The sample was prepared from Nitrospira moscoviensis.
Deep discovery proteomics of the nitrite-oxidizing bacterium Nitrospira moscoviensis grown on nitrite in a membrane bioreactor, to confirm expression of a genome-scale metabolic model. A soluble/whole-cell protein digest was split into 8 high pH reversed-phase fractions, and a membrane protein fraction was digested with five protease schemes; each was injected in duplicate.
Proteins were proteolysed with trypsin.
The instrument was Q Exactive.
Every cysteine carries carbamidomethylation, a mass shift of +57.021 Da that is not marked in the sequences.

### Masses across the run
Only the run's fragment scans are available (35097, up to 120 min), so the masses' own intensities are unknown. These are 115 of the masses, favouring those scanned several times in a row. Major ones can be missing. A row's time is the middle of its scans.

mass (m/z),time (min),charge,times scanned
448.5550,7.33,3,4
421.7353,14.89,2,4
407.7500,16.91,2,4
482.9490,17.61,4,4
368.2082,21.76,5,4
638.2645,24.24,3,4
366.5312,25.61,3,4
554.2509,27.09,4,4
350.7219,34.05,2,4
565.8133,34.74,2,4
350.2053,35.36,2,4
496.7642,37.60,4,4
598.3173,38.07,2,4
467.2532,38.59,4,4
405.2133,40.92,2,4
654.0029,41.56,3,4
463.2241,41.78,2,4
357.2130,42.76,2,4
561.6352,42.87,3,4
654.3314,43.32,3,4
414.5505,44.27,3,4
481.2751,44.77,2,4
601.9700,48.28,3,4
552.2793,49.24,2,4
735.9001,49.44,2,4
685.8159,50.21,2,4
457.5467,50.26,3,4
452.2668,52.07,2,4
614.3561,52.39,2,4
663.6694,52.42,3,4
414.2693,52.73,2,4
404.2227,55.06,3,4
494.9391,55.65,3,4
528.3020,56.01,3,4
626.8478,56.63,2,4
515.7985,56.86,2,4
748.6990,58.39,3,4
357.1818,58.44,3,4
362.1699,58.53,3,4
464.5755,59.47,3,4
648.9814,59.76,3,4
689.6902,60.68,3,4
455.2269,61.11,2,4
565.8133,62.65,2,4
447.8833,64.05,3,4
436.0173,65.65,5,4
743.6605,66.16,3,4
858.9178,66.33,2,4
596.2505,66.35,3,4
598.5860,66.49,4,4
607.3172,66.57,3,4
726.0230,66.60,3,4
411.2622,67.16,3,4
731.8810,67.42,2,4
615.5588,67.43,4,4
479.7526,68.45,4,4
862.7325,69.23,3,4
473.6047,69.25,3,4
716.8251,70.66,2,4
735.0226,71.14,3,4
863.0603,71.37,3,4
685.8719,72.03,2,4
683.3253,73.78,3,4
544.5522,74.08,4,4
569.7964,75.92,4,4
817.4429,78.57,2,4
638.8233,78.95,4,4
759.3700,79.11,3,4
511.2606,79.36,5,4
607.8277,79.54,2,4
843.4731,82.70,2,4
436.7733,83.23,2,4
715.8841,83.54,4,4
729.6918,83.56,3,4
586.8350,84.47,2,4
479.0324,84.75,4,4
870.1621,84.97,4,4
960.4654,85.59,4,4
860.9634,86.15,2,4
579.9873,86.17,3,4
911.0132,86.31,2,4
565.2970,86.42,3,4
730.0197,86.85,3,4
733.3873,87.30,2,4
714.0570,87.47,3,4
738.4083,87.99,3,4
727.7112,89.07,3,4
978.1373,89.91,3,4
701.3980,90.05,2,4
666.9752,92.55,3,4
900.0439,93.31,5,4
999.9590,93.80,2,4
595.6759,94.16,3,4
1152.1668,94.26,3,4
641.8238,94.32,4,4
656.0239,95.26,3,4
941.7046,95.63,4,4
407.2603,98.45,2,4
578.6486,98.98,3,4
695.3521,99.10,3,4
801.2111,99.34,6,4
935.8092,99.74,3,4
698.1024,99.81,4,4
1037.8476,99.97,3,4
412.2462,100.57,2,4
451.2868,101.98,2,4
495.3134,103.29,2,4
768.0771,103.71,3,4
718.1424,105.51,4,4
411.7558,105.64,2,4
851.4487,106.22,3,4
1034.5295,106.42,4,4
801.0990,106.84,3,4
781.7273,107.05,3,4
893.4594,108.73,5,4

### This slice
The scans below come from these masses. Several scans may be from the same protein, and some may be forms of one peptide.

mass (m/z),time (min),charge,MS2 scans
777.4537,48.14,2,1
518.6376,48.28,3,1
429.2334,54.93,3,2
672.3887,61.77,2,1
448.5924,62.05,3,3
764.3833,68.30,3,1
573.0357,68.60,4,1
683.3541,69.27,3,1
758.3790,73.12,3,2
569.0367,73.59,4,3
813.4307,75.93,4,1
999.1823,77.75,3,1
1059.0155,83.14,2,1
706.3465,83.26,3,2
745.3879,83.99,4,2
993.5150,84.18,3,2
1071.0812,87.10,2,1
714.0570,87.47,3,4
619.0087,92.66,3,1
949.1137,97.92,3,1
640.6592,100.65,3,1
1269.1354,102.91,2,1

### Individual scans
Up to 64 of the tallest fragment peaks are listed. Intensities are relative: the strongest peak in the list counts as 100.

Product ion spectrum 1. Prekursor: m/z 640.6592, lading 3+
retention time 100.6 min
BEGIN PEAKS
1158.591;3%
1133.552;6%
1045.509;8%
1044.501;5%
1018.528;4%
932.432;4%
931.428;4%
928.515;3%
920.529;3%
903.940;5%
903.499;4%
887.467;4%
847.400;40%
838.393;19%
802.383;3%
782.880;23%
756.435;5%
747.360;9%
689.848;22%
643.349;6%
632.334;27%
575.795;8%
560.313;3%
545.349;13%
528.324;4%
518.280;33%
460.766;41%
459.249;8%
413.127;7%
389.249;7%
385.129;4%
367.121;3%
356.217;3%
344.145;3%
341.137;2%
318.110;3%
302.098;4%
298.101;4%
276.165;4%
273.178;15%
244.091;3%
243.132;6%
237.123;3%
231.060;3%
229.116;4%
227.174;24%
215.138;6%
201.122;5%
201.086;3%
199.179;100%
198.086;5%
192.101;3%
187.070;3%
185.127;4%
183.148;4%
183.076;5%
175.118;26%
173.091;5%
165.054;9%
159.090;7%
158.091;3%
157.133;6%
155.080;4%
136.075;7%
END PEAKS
Possible peptides:
* LIEADDLDDFLDRLTR (confidence 99%)
From: Response regulatory domain-containing protein (NITMOv2_1168, A0A0K2G9R1)
Ions assigned: 158.09: y1-NH3, 173.09: internal EA-CO, 175.12: y1, 183.08: internal EA-H2O, 187.07: internal AD, 199.18: a2, 201.09: internal EA, 201.12: internal DL-CO, 215.14: internal LT, 227.17: b2, 229.12: internal DL, 231.06: internal DD, 243.13: internal IE, 273.18: y4^2, 276.17: y2, 302.10: internal ADD, 344.15: internal DDL, 356.22: b3, 389.25: y3, 460.77: y7^2, 518.28: y8^2, 528.32: y4-NH3, 545.35: y4, 575.80: y9^2, 632.33: y10^2, 643.35: y5-NH3, 689.85: y11^2, 747.36: y12^2, 756.44: y6-NH3, 782.88: y13^2, 838.39: y14-H2O^2, 847.40: y14^2, 903.50: y7-NH3, 903.94: y15^2, 920.53: y7, 1018.53: y8-NH3, 1133.55: y9-NH3

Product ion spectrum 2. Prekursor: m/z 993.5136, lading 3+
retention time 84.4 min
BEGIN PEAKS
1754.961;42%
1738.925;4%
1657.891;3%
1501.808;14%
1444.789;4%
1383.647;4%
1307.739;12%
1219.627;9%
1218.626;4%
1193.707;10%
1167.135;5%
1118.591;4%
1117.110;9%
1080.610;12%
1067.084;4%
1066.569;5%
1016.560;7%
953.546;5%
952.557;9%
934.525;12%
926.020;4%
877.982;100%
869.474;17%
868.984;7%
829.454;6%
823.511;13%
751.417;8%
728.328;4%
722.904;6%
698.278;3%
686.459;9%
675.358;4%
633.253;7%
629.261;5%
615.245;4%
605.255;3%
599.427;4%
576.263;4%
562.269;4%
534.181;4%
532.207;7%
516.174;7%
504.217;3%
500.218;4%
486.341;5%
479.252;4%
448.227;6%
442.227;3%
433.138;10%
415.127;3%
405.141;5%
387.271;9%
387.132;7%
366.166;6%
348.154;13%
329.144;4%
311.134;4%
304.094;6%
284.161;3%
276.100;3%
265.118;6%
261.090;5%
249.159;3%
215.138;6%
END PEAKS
Possible peptides:
* LTN[Deamidated]GMEVTTYIPGVGHNLQEHSIVLVR (confidence 80%)
From: Small ribosomal subunit protein uS12 (rpsL, A0A0K2G9T8), if the peptide is right
Ions assigned: 215.14: b2, 261.09: internal ME, 265.12: internal TY, 304.09: internal N[Deamidated]GM, 348.15: internal TTY-H2O, 366.17: internal TTY, 387.27: y3, 405.14: internal TN[Deamidated]GM, 433.14: internal N[Deamidated]GME, 448.23: internal PGVGH, 479.25: internal TTYI, 486.34: y4, 500.22: b5-H2O, 562.27: internal PGVGHN, 599.43: y5, 629.26: b6-H2O, 686.46: y6, 722.90: y12^2, 728.33: b7-H2O, 751.42: y13^2, 823.51: y7, 829.45: y15^2, 868.98: y16-H2O^2, 869.47: y16-NH3^2, 877.98: y16^2, 926.02: y17-NH3^2, 934.53: y17^2, 952.56: y8, 1066.57: y19^2, 1080.61: y9, 1117.11: y20^2, 1193.71: y10, 1307.74: y11, 1444.79: y12, 1501.81: y13, 1657.89: y15, 1754.96: y16

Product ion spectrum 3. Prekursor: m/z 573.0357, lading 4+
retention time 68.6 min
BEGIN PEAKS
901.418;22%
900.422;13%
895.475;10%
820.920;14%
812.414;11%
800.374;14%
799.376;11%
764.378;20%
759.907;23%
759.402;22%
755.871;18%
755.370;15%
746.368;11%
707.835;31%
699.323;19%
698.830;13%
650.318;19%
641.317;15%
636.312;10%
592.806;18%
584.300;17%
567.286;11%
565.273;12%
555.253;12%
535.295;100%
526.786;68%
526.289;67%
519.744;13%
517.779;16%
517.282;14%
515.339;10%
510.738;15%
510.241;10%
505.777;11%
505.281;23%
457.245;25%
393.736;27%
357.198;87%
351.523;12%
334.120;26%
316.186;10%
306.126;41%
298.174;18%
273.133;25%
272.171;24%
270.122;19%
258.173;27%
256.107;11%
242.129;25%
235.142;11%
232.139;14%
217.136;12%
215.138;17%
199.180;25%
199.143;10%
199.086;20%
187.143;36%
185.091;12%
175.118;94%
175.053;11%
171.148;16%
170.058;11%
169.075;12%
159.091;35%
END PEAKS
Possible peptides:
* M[Oxidation]WTTLLLDDDPADRDAIRR (confidence 98%)
From: Response regulatory domain-containing protein (NITMOv2_1168, A0A0K2G9R1)
Ions assigned: 159.09: immonium W, 175.12: y1, 187.14: internal TL-CO, 215.14: internal TL, 258.17: y4^2, 270.12: b2-CH4SO, 298.17: internal TTL-H2O, 306.13: a2, 316.19: internal TTL, 334.12: b2, 357.20: y9^3, 393.74: y6^2, 515.34: y4, 526.29: y9-H2O^2, 526.79: y9-NH3^2, 535.30: y9^2, 555.25: internal PADRD, 584.30: y10-NH3^2, 592.81: y10^2, 641.32: y11-H2O^2, 650.32: y11^2, 698.83: y12-H2O^2, 699.32: y12-NH3^2, 707.84: y12^2, 755.37: y13-H2O^2, 755.87: y13-NH3^2, 764.38: y13^2, 812.41: y14-NH3^2, 820.92: y14^2
Probable second peptide in the scan: NWYVIHTYAGFEGR [z=3] - 232.14: y2, 565.27: y5, 636.31: y6, 799.38: y7, 900.42: y8

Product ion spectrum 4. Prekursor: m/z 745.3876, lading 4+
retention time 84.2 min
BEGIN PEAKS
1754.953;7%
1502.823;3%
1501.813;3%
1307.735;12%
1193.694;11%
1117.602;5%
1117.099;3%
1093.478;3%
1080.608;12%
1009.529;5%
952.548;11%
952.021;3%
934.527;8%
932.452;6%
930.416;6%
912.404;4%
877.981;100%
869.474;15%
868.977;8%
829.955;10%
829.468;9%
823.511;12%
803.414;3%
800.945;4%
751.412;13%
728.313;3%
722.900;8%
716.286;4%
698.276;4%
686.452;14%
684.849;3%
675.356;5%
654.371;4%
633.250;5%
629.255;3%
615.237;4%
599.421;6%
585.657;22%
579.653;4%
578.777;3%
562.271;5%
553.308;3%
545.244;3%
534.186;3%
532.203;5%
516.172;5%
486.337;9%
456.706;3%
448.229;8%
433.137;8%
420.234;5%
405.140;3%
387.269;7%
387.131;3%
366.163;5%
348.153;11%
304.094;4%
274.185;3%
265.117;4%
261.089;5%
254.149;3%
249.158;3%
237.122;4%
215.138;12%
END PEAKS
Possible peptides:
* LTN[Deamidated]GMEVTTYIPGVGHNLQEHSIVLVR (confidence 90%)
From: Small ribosomal subunit protein uS12 (rpsL, A0A0K2G9T8)
Ions assigned: 215.14: b2, 237.12: internal TY-CO, 254.15: internal PGV, 261.09: internal ME, 265.12: internal TY, 274.19: y2, 304.09: internal N[Deamidated]GM, 348.15: internal TTY-H2O, 366.16: internal TTY, 387.27: y3, 405.14: internal TN[Deamidated]GM, 433.14: internal N[Deamidated]GME, 448.23: internal PGVGH, 486.34: y4, 553.31: y15^3, 562.27: internal PGVGHN, 585.66: y16^3, 599.42: y5, 629.26: b6-H2O, 654.37: y11^2, 686.45: y6, 722.90: y12^2, 751.41: y13^2, 800.95: y14^2, 823.51: y7, 868.98: y16-H2O^2, 869.47: y16-NH3^2, 877.98: y16^2, 930.42: b9-H2O, 934.53: y17^2, 952.55: y8, 1080.61: y9, 1093.48: b10-H2O, 1117.10: y20^2, 1117.60: y20^2 isotope, 1193.69: y10, 1307.74: y11, 1501.81: y13, 1502.82: y13 isotope, 1754.95: y16

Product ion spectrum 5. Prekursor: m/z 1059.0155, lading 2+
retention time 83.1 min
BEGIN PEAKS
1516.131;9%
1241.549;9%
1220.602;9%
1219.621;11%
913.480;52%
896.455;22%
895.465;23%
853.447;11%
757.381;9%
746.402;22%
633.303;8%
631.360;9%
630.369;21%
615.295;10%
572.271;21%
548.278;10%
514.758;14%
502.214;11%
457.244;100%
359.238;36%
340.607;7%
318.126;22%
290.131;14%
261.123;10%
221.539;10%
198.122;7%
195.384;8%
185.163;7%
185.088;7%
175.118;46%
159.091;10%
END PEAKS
Possible peptides:
* MWTTLLLDDDPADRDAIR (confidence 99%)
From: Response regulatory domain-containing protein (NITMOv2_1168, A0A0K2G9R1)
Ions assigned: 159.09: immonium W, 175.12: y1, 290.13: a2, 318.13: b2, 359.24: y3, 457.24: y4-NH3, 502.21: b4-H2O, 514.76: y9^2, 572.27: y10^2, 615.30: b5-H2O, 630.37: y5, 633.30: b5, 895.47: y8-H2O, 896.46: y8-NH3, 913.48: y8, 1241.55: y11-NH3

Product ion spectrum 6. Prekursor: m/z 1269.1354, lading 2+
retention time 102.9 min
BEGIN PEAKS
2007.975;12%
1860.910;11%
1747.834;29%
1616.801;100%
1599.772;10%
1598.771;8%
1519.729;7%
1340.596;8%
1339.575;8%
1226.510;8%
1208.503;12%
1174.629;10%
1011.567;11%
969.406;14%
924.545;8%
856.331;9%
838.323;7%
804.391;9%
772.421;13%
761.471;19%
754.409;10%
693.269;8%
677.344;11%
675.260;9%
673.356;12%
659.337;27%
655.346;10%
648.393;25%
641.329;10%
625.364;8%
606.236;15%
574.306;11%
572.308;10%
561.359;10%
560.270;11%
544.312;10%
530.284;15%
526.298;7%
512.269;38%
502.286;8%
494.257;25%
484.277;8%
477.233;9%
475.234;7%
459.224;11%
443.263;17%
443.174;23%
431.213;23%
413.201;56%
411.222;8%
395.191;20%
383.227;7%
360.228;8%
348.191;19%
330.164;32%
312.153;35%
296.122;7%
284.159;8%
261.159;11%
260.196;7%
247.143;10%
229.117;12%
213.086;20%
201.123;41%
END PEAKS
Possible peptides:
* TVETVFLMPSEEYSYLSSTIIK (confidence 99%)
From: Phosphopantetheine adenylyltransferase (coaD, A0A0K2GC93)
Ions assigned: 201.12: b2, 229.12: internal VE, 247.14: internal VF, 260.20: y2, 261.16: internal FL, 312.15: b3-H2O, 330.16: b3, 348.19: internal TVF, 360.23: internal VFL, 413.20: b4-H2O, 431.21: b4, 443.17: internal PSEE, 477.23: internal ETVF, 502.29: a5, 512.27: b5-H2O, 530.28: b5, 561.36: y5, 606.24: internal PSEEY, 648.39: y6, 659.34: b6-H2O, 677.34: b6, 693.27: internal PSEEYS, 761.47: y7, 772.42: b7-H2O, 924.55: y8, 1011.57: y9, 1174.63: y10, 1519.73: y13, 1598.77: y14-H2O, 1599.77: y14-NH3, 1616.80: y14, 1747.83: y15, 1860.91: y16, 2007.98: y17

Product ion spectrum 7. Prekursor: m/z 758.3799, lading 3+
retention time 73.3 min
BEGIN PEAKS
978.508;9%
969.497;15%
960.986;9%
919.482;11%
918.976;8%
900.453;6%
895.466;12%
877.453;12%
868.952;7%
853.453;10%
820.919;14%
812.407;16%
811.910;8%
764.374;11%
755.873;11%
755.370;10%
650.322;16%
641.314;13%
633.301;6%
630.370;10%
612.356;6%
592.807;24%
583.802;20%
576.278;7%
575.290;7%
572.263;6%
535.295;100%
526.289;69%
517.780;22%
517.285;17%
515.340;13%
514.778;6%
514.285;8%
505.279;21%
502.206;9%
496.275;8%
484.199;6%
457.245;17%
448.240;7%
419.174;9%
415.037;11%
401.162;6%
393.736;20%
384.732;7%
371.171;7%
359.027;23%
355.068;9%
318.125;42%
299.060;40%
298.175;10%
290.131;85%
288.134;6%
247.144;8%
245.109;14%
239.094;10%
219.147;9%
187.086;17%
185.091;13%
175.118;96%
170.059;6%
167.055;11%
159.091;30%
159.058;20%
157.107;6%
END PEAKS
Against scan 3, this peptide measures about 16.00 Da lighter. Recurring here: that scan's y1, y4, y6^2, y9^2, y10^2, y11^2, y13^2 and y14^2. Shifted by that mass: that scan's b2 to 318.13.
Possible peptides:
* MWTTLLLDDDPADRDAIRR (confidence 99%)
From: Response regulatory domain-containing protein (NITMOv2_1168, A0A0K2G9R1)
Ions assigned: 157.11: y1-H2O, 159.09: immonium W, 175.12: y1, 288.13: internal WT, 290.13: a2, 318.13: b2, 384.73: y6-H2O^2, 393.74: y6^2, 401.16: b3-H2O, 419.17: b3, 502.21: b4-H2O, 515.34: y4, 526.29: y9-H2O^2, 535.30: y9^2, 583.80: y10-H2O^2, 592.81: y10^2, 612.36: y5-H2O, 630.37: y5, 633.30: b5, 641.31: y11-H2O^2, 650.32: y11^2, 755.37: y13-H2O^2, 755.87: y13-H2O^2 isotope, 764.37: y13^2, 811.91: y14-H2O^2, 812.41: y14-NH3^2, 820.92: y14^2, 868.95: y15-NH3^2, 877.45: y15^2, 918.98: y16-H2O^2, 919.48: y16-H2O^2 isotope, 969.50: y17-H2O^2, 978.51: y17^2

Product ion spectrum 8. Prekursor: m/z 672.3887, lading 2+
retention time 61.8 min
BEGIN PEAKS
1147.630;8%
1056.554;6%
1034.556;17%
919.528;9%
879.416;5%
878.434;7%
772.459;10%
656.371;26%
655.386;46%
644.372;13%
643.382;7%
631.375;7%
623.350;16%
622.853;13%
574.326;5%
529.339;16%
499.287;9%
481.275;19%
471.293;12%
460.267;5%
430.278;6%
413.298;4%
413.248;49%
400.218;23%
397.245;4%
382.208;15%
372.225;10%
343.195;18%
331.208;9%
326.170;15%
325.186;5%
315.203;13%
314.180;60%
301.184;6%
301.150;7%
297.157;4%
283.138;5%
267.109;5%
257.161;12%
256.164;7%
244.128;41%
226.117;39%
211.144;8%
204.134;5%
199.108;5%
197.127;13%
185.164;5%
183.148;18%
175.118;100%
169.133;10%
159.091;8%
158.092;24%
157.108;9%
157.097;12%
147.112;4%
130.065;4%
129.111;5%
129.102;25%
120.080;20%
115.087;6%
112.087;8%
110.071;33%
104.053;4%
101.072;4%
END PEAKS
Possible peptides:
* VPIDFKDAGLLR (confidence 90%)
From: Small ribosomal subunit protein bS18 (rpsR, A0A0K2G8B0)
Ions assigned: 112.09: immonium R-NH3, 120.08: immonium F, 129.11: immonium R, 157.11: y1-H2O, 158.09: y1-NH3, 169.13: a2, 175.12: y1, 197.13: b2, 314.18: y6-NH3^2, 326.17: internal PID, 460.27: y8^2, 529.34: y5, 574.33: y10^2, 622.85: y11^2, 623.35: y11^2 isotope, 644.37: y6, 772.46: y7, 919.53: y8, 1034.56: y9, 1056.55: b10, 1147.63: y10

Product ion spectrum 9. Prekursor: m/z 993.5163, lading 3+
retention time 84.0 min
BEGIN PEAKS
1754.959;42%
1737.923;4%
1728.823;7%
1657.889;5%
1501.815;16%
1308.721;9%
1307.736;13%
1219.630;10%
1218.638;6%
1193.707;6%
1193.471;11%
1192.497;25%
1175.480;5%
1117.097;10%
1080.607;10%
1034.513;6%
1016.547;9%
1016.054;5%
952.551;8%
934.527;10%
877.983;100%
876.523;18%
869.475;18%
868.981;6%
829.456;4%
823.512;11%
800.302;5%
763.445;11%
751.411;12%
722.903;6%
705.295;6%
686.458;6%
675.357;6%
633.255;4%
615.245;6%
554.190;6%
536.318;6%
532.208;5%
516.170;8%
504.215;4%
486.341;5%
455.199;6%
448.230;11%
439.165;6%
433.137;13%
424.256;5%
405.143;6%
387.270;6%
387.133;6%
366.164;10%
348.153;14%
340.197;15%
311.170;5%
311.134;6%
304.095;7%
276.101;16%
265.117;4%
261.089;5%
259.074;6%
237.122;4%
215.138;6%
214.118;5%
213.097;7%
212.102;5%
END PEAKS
Possible peptides:
* LTNGMEVTTYIPGVGHNLQEHSIVLVR selected as M+1 (confidence 60%)
* LTN[Deamidated]GMEVTTYIPGVGHNLQEHSIVLVR (confidence 40%)
The extra dalton could be deamidation or an isotope peak.
From: Small ribosomal subunit protein uS12 (rpsL, A0A0K2G9T8)
Ions assigned for the leading candidate: 214.12: internal GVG, 215.14: b2, 237.12: internal TY-CO, 261.09: internal ME, 265.12: internal TY, 311.17: b3-H2O, 348.15: internal TTY-H2O, 366.16: internal TTY, 387.27: y3, 448.23: internal PGVGH, 486.34: y4, 686.46: y6, 722.90: y12^2, 751.41: y13^2, 823.51: y7, 829.46: y15^2, 868.98: y16-H2O^2, 869.48: y16-NH3^2, 877.98: y16^2, 934.53: y17^2, 952.55: y8, 1016.05: y18^2, 1016.55: y18^2 isotope, 1080.61: y9, 1117.10: y20^2, 1307.74: y11, 1501.82: y13, 1657.89: y15, 1737.92: y16-NH3, 1754.96: y16

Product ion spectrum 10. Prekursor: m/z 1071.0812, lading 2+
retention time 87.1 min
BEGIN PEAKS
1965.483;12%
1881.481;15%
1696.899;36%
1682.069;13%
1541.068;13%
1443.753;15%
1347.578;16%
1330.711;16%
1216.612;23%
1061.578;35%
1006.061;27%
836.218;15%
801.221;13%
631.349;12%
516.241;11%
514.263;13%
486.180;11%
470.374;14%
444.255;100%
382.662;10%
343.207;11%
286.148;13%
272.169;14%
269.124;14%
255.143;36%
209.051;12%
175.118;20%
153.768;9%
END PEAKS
Possible peptides:
* ERVELAIISLAAVSEDTAPR selected as M+1 (confidence 90%)
From: Response regulatory domain-containing protein (NITMOv2_1168, A0A0K2G9R1)
Ions assigned: 175.12: y1, 255.14: y2-NH3, 269.12: b2-NH3, 272.17: y2, 286.15: b2, 343.21: y3, 444.26: y4, 514.26: b4, 1006.06: y19^2, 1061.58: p-H2O^2, 1216.61: y12, 1696.90: b16

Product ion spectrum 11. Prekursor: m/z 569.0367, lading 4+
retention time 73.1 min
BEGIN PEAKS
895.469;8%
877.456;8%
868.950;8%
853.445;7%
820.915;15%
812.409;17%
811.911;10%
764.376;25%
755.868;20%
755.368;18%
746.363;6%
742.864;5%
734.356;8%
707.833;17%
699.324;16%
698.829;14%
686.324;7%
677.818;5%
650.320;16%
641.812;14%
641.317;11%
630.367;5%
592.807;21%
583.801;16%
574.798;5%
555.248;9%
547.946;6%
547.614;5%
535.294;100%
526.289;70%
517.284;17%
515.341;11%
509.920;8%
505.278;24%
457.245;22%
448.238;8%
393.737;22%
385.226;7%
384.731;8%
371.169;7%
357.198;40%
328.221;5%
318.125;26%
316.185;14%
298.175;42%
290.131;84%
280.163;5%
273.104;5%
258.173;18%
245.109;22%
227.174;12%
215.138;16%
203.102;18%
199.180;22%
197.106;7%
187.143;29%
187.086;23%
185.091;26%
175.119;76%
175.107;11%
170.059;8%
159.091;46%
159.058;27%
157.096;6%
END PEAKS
Same neutral mass as scan 7, at another charge and at about the same time. Shared peaks include that scan's y5, y6^2, y9^2, y10^2, y11^2, y13^2, y14^2 and y15^2.
Possible peptides:
* MWTTLLLDDDPADRDAIRR (confidence 99%)
From: Response regulatory domain-containing protein (NITMOv2_1168, A0A0K2G9R1)
Ions assigned: 159.09: immonium W, 175.11: internal TT-CO, 175.12: y1, 185.09: internal TT-H2O, 187.14: internal TL-CO, 199.18: internal LL-CO, 203.10: internal TT, 215.14: internal TL, 227.17: internal LL, 258.17: y4^2, 290.13: a2, 298.18: internal TTL-H2O, 316.19: internal TTL, 318.13: b2, 328.22: internal TLL, 357.20: y9^3, 384.73: y6-H2O^2, 385.23: y6-NH3^2, 393.74: y6^2, 509.92: y13^3, 515.34: y4, 526.29: y9-H2O^2, 535.29: y9^2, 547.61: y14^3, 547.95: y14^3 isotope, 555.25: internal PADRD, 583.80: y10-H2O^2, 592.81: y10^2, 630.37: y5, 641.32: y11-H2O^2, 641.81: y11-NH3^2, 650.32: y11^2, 698.83: y12-H2O^2, 699.32: y12-NH3^2, 707.83: y12^2, 755.37: y13-H2O^2, 755.87: y13-NH3^2, 764.38: y13^2, 811.91: y14-H2O^2, 812.41: y14-NH3^2, 820.92: y14^2, 868.95: y15-NH3^2, 877.46: y15^2

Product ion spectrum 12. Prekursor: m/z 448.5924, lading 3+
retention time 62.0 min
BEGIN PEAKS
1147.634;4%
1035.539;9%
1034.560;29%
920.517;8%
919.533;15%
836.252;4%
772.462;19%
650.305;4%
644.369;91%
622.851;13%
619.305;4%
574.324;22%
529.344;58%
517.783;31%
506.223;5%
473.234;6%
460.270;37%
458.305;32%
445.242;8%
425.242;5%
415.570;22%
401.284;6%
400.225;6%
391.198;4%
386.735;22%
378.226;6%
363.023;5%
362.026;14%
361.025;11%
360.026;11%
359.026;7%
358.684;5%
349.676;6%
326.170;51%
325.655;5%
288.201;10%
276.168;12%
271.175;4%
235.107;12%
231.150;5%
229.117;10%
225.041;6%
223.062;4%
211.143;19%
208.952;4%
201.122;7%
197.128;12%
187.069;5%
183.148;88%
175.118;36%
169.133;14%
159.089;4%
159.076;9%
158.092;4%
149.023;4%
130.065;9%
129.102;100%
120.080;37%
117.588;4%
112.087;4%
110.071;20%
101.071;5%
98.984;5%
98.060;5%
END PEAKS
The same neutral mass as scan 8, in a different charge state and at about the same time. The peaks in common include scan 8's y6, y7, y8, y8^2, y9, y10, y10^2 and y11^2.
Possible peptides:
* VPIDFKDAGLLR (confidence 99%)
From: Small ribosomal subunit protein bS18 (rpsR, A0A0K2G8B0)
Ions assigned: 112.09: immonium R-NH3, 120.08: immonium F, 158.09: y1-NH3, 159.08: internal DA-CO, 169.13: a2, 175.12: y1, 183.15: internal PI-CO, 187.07: internal DA, 197.13: b2, 201.12: internal ID-CO, 211.14: internal PI, 229.12: internal ID, 271.18: y2-NH3, 276.17: internal FK, 288.20: y2, 326.17: internal PID, 378.23: y7-NH3^2, 386.74: y7^2, 391.20: internal DFK, 401.28: y3, 415.57: y11^3, 425.24: b4, 458.31: y4, 460.27: y8^2, 473.23: internal PIDF, 506.22: internal DFKD, 517.78: y9^2, 529.34: y5, 574.32: y10^2, 622.85: y11^2, 644.37: y6, 772.46: y7, 919.53: y8, 1034.56: y9, 1147.63: y10

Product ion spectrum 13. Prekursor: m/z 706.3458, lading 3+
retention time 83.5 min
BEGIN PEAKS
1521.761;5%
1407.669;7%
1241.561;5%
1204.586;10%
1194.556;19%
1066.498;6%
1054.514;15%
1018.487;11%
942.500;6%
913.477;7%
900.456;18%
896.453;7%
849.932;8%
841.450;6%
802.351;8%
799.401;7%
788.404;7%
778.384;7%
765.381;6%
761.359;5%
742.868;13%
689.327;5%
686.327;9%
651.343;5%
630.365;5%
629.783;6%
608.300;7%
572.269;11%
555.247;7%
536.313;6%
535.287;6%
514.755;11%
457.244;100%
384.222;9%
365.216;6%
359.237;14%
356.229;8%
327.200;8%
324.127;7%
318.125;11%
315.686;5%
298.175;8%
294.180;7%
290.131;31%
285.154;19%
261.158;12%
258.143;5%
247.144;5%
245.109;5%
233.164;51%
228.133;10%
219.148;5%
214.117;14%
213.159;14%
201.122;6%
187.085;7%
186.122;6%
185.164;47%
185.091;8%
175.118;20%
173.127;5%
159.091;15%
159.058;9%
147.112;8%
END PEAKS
Same neutral mass as scan 5, in a different charge state and at about the same time. The peaks in common include that scan's b2, y1, y3, y5, y8, y9^2 and y10^2.
Possible peptides:
* MWTTLLLDDDPADRDAIR (confidence 99%)
From: Response regulatory domain-containing protein (NITMOv2_1168, A0A0K2G9R1)
Ions assigned: 159.09: immonium W, 175.12: y1, 290.13: a2, 315.69: y5^2, 318.13: b2, 359.24: y3, 457.24: y8^2, 514.76: y9^2, 555.25: internal PADRD, 572.27: y10^2, 629.78: y11^2, 630.37: y5, 686.33: y12^2, 742.87: y13^2, 799.40: y14^2, 849.93: y15^2, 896.45: y8-NH3, 900.46: y16^2, 913.48: y8
Probable second peptide in the scan: IVGGVAVINVGAATETEMKEK [z=3] - 147.11: y1, 213.16: b2, 327.20: b4, 535.29: y4, 765.38: y6, 1066.50: y9, 1194.56: y11, 1407.67: y13

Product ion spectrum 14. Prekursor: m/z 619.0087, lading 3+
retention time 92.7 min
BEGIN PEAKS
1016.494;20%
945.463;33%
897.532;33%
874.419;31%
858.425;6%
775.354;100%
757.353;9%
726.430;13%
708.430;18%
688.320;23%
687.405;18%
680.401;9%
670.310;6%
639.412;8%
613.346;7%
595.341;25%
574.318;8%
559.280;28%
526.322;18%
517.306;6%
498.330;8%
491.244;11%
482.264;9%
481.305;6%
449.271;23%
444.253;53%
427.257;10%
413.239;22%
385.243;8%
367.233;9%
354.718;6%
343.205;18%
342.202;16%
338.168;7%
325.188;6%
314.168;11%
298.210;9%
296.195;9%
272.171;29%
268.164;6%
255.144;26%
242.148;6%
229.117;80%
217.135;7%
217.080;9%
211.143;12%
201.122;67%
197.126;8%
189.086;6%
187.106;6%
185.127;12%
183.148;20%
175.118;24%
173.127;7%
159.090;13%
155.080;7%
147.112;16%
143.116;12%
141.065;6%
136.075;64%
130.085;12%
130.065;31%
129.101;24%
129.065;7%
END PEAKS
Possible peptides:
* VELAIISLAAVSEDTAPR (confidence 99%)
From: Response regulatory domain-containing protein (NITMOv2_1168, A0A0K2G9R1)
Ions assigned: 175.12: y1, 185.13: internal LA, 187.11: internal VS, 189.09: internal SE-CO, 201.12: a2, 217.08: internal SE, 229.12: b2, 242.15: internal AAV, 255.14: y2-NH3, 272.17: y2, 298.21: internal LAI, 314.17: internal ELA, 342.20: b3, 343.21: y3, 385.24: a4, 413.24: b4, 444.25: y4, 526.32: b5, 559.28: y5, 639.41: b6, 670.31: y6-H2O, 688.32: y6, 708.43: b7-H2O, 726.43: b7, 757.35: y7-H2O, 775.35: y7, 874.42: y8, 945.46: y9, 1016.49: y10

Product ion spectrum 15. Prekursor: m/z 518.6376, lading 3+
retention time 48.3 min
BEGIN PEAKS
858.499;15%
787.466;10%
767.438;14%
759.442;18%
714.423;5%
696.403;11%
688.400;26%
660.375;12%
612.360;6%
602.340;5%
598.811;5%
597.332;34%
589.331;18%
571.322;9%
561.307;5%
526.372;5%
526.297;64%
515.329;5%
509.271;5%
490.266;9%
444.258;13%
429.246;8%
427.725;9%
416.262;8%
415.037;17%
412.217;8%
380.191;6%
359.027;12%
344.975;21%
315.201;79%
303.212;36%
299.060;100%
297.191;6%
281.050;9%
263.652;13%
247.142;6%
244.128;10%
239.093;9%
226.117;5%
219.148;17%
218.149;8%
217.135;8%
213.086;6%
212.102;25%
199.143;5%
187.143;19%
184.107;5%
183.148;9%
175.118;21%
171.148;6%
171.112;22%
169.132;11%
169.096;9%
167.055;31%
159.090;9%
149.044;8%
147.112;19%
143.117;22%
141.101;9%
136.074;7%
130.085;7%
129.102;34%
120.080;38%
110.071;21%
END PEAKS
Possible peptides:
* VFDKVVVAVAPNPAK (confidence 99%)
From: Phosphopantetheine adenylyltransferase (coaD, A0A0K2GC93)
Ions assigned: 120.08: immonium F, 129.10: y1-H2O, 130.09: y1-NH3, 141.10: internal AP-CO, 143.12: internal VA-CO, 147.11: y1, 169.10: internal AP, 171.11: internal VA, 171.15: internal VV-CO, 184.11: internal PN-CO, 199.14: internal VV, 212.10: internal PN, 218.15: y2, 219.15: a2, 244.13: internal DK, 247.14: b2, 263.65: y5^2, 297.19: y3-H2O, 315.20: y3, 380.19: internal APNP, 412.22: y4-NH3, 429.25: y4, 490.27: b4, 509.27: y5-NH3, 526.30: y5, 571.32: b5-H2O, 589.33: b5, 597.33: y6, 660.38: b13-NH3^2, 688.40: b6, 696.40: y7, 767.44: y8, 787.47: b7, 858.50: b8

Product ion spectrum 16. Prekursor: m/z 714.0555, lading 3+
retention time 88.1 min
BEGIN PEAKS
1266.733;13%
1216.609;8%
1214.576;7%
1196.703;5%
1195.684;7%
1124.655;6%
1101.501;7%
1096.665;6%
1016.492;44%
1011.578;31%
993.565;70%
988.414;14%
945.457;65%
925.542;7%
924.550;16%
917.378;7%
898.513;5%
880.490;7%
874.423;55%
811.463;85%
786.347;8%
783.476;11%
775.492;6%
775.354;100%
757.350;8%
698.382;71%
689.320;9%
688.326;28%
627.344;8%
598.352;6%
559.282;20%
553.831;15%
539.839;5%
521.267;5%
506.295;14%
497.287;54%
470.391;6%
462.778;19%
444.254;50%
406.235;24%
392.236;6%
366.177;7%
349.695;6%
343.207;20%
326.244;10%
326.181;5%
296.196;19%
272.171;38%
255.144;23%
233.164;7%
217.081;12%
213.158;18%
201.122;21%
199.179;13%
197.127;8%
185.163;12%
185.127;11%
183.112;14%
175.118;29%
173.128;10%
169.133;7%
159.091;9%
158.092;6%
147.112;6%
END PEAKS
Compared with scan 14, the neutral mass is about 285.14 Da heavier. Shared peaks include that scan's y3, y4, y5, y6, y7, y8, y9 and y10. Shifted by that mass: that scan's b3 to 627.34 (b5 here), b4 to 698.38 (b6 here), b5 to 811.46 (b7 here), b6 to 924.55 (b8 here), b7 to 1011.58 (b9 here).
Possible peptides:
* ERVELAIISLAAVSEDTAPR (confidence 99%)
From: Response regulatory domain-containing protein (NITMOv2_1168, A0A0K2G9R1)
Ions assigned: 158.09: y1-NH3, 173.13: internal IS-CO, 175.12: y1, 183.11: internal IS-H2O, 185.13: internal LA, 201.12: internal IS, 217.08: internal SE, 255.14: y2-NH3, 272.17: y2, 326.18: y3-NH3, 343.21: y3, 349.70: b6^2, 406.24: b7^2, 444.25: y4, 462.78: b8^2, 497.29: b9-H2O^2, 506.30: b9^2, 553.83: b10-H2O^2, 559.28: y5, 598.35: b11^2, 627.34: b5, 688.33: y6, 698.38: b6, 757.35: y7-H2O, 775.35: y7, 811.46: b7, 874.42: y8, 924.55: b8, 945.46: y9, 993.57: b9-H2O, 1011.58: b9, 1016.49: y10, 1096.67: a10, 1124.66: b10, 1216.61: y12, 1266.73: b12

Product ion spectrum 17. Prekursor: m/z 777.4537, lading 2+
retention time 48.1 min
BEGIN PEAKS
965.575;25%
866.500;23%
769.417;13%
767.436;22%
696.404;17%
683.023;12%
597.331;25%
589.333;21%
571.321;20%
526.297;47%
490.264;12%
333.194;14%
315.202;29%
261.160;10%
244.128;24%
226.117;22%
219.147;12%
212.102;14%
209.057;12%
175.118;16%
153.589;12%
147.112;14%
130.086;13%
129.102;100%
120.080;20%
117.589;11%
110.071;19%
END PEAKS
The same neutral mass as scan 15, in a different charge state and at about the same time. Recurring here: that scan's b4, b5, y1, y3, y5, y6, y7 and y8.
Possible peptides:
* VFDKVVVAVAPNPAK (confidence 99%)
From: Phosphopantetheine adenylyltransferase (coaD, A0A0K2GC93)
Ions assigned: 120.08: immonium F, 129.10: y1-H2O, 130.09: y1-NH3, 147.11: y1, 212.10: internal PN, 219.15: a2, 244.13: internal DK, 315.20: y3, 490.26: b4, 526.30: y5, 571.32: b5-H2O, 589.33: b5, 597.33: y6, 696.40: y7, 767.44: y8, 866.50: y9, 965.58: y10

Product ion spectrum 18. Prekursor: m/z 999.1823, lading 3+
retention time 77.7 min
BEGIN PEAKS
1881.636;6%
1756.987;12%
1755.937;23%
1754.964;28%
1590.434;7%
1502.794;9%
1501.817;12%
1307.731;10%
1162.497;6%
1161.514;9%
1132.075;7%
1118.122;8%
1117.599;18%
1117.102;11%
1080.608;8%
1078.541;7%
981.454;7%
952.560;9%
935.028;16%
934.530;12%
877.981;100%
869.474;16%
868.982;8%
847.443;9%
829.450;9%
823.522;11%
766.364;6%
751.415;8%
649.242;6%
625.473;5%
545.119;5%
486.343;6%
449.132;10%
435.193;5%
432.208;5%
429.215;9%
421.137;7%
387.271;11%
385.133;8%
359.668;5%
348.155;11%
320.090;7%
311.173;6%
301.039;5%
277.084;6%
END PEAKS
Possible peptides:
* LTN[Deamidated]GM[Oxidation]EVTTYIPGVGHNLQEHSIVLVR selected as M+1 (confidence 60%)
* LTNGM[Oxidation]EVTTYIPGVGHNLQEHSIVLVR selected as M+2 (confidence 25%)
The extra dalton could be deamidation or an isotope peak.
From: Small ribosomal subunit protein uS12 (rpsL, A0A0K2G9T8)
Ions assigned for the leading candidate: 277.08: internal M[Oxidation]E, 311.17: internal PGVG, 320.09: internal N[Deamidated]GM[Oxidation], 387.27: y3, 421.14: internal TN[Deamidated]GM[Oxidation], 449.13: internal N[Deamidated]GM[Oxidation]E, 486.34: y4, 751.42: y13^2, 823.52: y7, 829.45: y15^2, 868.98: y16-H2O^2, 869.47: y16-NH3^2, 877.98: y16^2, 934.53: y17^2, 935.03: y17^2 isotope, 952.56: y8, 1080.61: y9, 1117.10: y20^2, 1117.60: y20^2 isotope, 1307.73: y11, 1501.82: y13, 1754.96: y16

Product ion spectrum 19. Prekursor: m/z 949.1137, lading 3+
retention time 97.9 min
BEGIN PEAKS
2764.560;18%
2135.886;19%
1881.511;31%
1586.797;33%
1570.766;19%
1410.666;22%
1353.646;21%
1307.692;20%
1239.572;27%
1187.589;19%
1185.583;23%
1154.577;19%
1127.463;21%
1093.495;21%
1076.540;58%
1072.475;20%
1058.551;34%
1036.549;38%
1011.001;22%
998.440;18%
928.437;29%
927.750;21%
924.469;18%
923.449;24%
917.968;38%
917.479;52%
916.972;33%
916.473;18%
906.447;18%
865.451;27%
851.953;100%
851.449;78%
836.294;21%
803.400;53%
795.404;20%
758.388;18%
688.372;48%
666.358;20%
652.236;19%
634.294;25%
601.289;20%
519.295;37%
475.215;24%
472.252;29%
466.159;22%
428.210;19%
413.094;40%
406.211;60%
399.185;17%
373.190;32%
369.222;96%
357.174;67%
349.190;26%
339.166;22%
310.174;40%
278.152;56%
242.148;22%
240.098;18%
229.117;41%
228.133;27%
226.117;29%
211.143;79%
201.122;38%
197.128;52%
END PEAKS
Possible peptides: no confident match

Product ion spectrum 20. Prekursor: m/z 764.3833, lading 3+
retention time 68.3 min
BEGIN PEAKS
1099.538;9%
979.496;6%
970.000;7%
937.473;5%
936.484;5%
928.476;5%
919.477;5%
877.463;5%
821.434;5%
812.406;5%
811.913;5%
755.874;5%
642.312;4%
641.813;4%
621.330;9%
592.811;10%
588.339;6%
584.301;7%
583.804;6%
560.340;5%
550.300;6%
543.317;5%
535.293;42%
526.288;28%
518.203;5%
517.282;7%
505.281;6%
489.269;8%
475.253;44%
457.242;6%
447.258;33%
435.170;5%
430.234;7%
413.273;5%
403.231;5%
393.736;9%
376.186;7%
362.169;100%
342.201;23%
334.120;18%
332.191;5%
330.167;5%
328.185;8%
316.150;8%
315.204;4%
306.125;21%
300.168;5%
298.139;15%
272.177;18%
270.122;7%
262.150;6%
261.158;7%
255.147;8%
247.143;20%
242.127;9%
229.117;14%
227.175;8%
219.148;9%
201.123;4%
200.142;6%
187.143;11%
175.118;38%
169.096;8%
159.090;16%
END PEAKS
Possible peptides:
* M[Oxidation]WTTLLLDDDPADRDAIRR selected as M+2 (confidence 50%)
* MW[Oxidation]TTLLLDDDPADRDAIRR selected as M+2 (confidence 30%)
The doubt is over which residue is modified.
From: Response regulatory domain-containing protein (NITMOv2_1168, A0A0K2G9R1), if the peptide is right
Ions assigned for the leading candidate: 159.09: immonium W, 175.12: y1, 270.12: b2-CH4SO, 306.13: a2, 334.12: b2, 342.20: internal LLD, 393.74: y6^2, 435.17: b3, 518.20: b4-H2O, 526.29: y9-H2O^2, 535.29: y9^2, 583.80: y10-H2O^2, 584.30: y10-NH3^2, 592.81: y10^2, 641.81: y11-NH3^2, 642.31: y11-NH3^2 isotope, 755.87: y13-NH3^2, 811.91: y14-H2O^2, 812.41: y14-NH3^2, 877.46: y15^2, 919.48: y16-NH3^2, 970.00: y17-NH3^2

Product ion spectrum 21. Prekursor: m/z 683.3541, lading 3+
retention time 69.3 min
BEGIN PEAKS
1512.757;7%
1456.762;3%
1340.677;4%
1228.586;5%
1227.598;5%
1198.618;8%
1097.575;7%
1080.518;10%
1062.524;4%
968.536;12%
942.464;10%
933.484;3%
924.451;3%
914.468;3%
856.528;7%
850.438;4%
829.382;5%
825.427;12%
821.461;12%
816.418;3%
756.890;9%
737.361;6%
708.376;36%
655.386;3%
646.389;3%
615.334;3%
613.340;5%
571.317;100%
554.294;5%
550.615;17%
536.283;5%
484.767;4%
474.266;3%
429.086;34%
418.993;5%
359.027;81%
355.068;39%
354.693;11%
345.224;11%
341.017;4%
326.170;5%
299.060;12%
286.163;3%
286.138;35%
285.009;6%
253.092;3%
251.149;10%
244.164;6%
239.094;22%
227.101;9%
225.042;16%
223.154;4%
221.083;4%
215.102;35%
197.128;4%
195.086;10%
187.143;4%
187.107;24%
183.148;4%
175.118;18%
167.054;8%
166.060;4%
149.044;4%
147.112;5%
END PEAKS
Possible peptides:
* DVAIHGGSLTEFLHPEVAR (confidence 99%)
From: Phosphopantetheine adenylyltransferase (coaD, A0A0K2GC93)
Ions assigned: 175.12: y1, 187.11: a2, 195.09: internal HG, 215.10: b2, 223.15: internal IH-CO, 227.10: internal PE, 251.15: internal IH, 286.14: b3, 286.16: y5^2, 326.17: internal PEV, 345.22: y3, 354.69: y6^2, 474.27: y4, 484.77: y8^2, 536.28: b5, 554.29: y5-NH3, 571.32: y5, 708.38: y6, 737.36: b8, 756.89: y14^2, 816.42: y15-H2O^2, 821.46: y7, 825.43: y15^2, 850.44: b9, 933.48: b10-H2O, 968.54: y8, 1062.52: b11-H2O, 1080.52: b11, 1097.58: y9, 1198.62: y10, 1227.60: b12, 1340.68: b13, 1512.76: y14

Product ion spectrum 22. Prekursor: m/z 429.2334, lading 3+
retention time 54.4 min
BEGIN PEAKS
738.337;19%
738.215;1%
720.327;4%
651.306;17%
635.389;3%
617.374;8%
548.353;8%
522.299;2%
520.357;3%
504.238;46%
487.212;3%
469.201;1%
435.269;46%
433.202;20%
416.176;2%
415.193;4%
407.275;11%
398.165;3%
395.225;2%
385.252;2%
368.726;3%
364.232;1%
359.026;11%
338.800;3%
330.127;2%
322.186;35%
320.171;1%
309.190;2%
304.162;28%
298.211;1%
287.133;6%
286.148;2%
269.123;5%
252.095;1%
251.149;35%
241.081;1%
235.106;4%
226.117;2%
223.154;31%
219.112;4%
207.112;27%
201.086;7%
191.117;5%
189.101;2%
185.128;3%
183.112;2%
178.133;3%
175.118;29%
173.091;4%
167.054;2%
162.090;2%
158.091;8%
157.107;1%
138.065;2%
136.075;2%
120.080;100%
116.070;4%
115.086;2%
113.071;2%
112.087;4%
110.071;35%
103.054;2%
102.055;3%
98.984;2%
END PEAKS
Possible peptides:
* HIALISFAEER (confidence 99%)
From: Small ribosomal subunit protein bS18 (rpsR, A0A0K2G8B0)
Ions assigned: 102.06: immonium E, 110.07: immonium H, 112.09: immonium R-NH3, 120.08: immonium F, 157.11: y1-H2O, 158.09: y1-NH3, 173.09: internal AE-CO, 175.12: y1, 185.13: internal IA, 191.12: internal FA-CO, 201.09: internal AE, 207.11: internal SF-CO, 219.11: internal FA, 223.15: a2, 235.11: internal SF, 251.15: b2, 286.15: y2-H2O, 287.13: y2-NH3, 298.21: internal IAL, 304.16: y2, 309.19: b6-H2O^2, 322.19: b3, 330.13: internal AEE, 407.28: a4, 415.19: y3-H2O, 416.18: y3-NH3, 433.20: y3, 435.27: b4, 487.21: y4-NH3, 504.24: y4, 520.36: a5, 548.35: b5, 617.37: b6-H2O, 635.39: b6, 651.31: y5, 720.33: y6-H2O, 738.34: y6

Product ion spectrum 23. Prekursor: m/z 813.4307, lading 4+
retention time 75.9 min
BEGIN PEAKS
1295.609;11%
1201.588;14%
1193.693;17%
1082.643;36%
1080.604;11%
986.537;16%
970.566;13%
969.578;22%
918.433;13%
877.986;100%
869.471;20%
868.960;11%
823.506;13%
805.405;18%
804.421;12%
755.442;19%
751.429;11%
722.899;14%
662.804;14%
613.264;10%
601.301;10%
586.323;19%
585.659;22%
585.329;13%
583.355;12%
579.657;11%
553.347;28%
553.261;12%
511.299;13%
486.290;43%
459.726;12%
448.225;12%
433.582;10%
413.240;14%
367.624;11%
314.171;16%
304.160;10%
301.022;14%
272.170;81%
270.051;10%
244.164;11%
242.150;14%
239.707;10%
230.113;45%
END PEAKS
Possible peptides:
* VRLTN[Deamidated]GM[Oxidation]EVTTYIPGVGHNLQEHSIVLVR selected as M+1 (confidence 85%)
From: Small ribosomal subunit protein uS12 (rpsL, A0A0K2G9T8)
Ions assigned: 459.73: b8^2, 585.33: b5, 585.66: y16^3, 601.30: b11-H2O^2, 722.90: y12^2, 751.43: y13^2, 823.51: y7, 869.47: y16-NH3^2, 877.99: y16^2, 918.43: b8, 1080.60: y9, 1193.69: y10, 1201.59: b11-H2O

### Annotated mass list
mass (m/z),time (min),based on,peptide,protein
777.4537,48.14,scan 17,VFDKVVVAVAPNPAK,coaD
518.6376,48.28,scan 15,VFDKVVVAVAPNPAK,coaD
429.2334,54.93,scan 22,HIALISFAEER,rpsR
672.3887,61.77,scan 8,VPIDFKDAGLLR,rpsR
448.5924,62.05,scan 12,VPIDFKDAGLLR,rpsR
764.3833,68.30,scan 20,M[Oxidation]WTTLLLDDDPADRDAIRR selected as M+2 (only a guess),"Response regulatory domain-containing protein (A0A0K2G9R1), if the peptide is right"
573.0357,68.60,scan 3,M[Oxidation]WTTLLLDDDPADRDAIRR,Response regulatory domain-containing protein (A0A0K2G9R1)
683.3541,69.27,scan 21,DVAIHGGSLTEFLHPEVAR,coaD
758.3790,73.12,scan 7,MWTTLLLDDDPADRDAIRR,Response regulatory domain-containing protein (A0A0K2G9R1)
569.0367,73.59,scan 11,MWTTLLLDDDPADRDAIRR,Response regulatory domain-containing protein (A0A0K2G9R1)
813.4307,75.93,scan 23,VRLTN[Deamidated]GM[Oxidation]EVTTYIPGVGHNLQEHSIVLVR selected as M+1,rpsL
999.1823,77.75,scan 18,LTN[Deamidated]GM[Oxidation]EVTTYIPGVGHNLQEHSIVLVR selected as M+1 (uncertain),rpsL
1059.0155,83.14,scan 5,MWTTLLLDDDPADRDAIR,Response regulatory domain-containing protein (A0A0K2G9R1)
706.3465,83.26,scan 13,MWTTLLLDDDPADRDAIR,Response regulatory domain-containing protein (A0A0K2G9R1)
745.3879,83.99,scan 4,LTN[Deamidated]GMEVTTYIPGVGHNLQEHSIVLVR,rpsL
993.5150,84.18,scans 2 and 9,LTN[Deamidated]GMEVTTYIPGVGHNLQEHSIVLVR (uncertain),"rpsL, if the peptide is right"
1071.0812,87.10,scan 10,ERVELAIISLAAVSEDTAPR selected as M+1,Response regulatory domain-containing protein (A0A0K2G9R1)
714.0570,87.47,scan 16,ERVELAIISLAAVSEDTAPR,Response regulatory domain-containing protein (A0A0K2G9R1)
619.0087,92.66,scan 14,VELAIISLAAVSEDTAPR,Response regulatory domain-containing protein (A0A0K2G9R1)
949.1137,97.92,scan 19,unassigned,-
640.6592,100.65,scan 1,LIEADDLDDFLDRLTR,Response regulatory domain-containing protein (A0A0K2G9R1)
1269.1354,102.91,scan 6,TVETVFLMPSEEYSYLSSTIIK,coaD

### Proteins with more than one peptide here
- Scans 1, 3, 5, 7, 10, 11, 13, 14 and 16: 5 peptides of Response regulatory domain-containing protein (NITMOv2_1168, A0A0K2G9R1). These scans cover residues 1-19 and 28-63 of its 127 residues. Scan 20 may belong here too.
- Scans 4, 9, 18 and 23: 2 peptides of Small ribosomal subunit protein uS12 (rpsL, A0A0K2G9T8). These scans cover residues 55-83 of its 123 residues. Scan 2 may belong here too.
- Scans 6, 15, 17 and 21: 3 peptides of Phosphopantetheine adenylyltransferase (coaD, A0A0K2GC93). These scans cover residues 27-41 and 111-151 of its 162 residues.
- Scans 8, 12 and 22: 2 peptides of Small ribosomal subunit protein bS18 (rpsR, A0A0K2G8B0). These scans cover residues 25-36 and 70-80 of its 80 residues.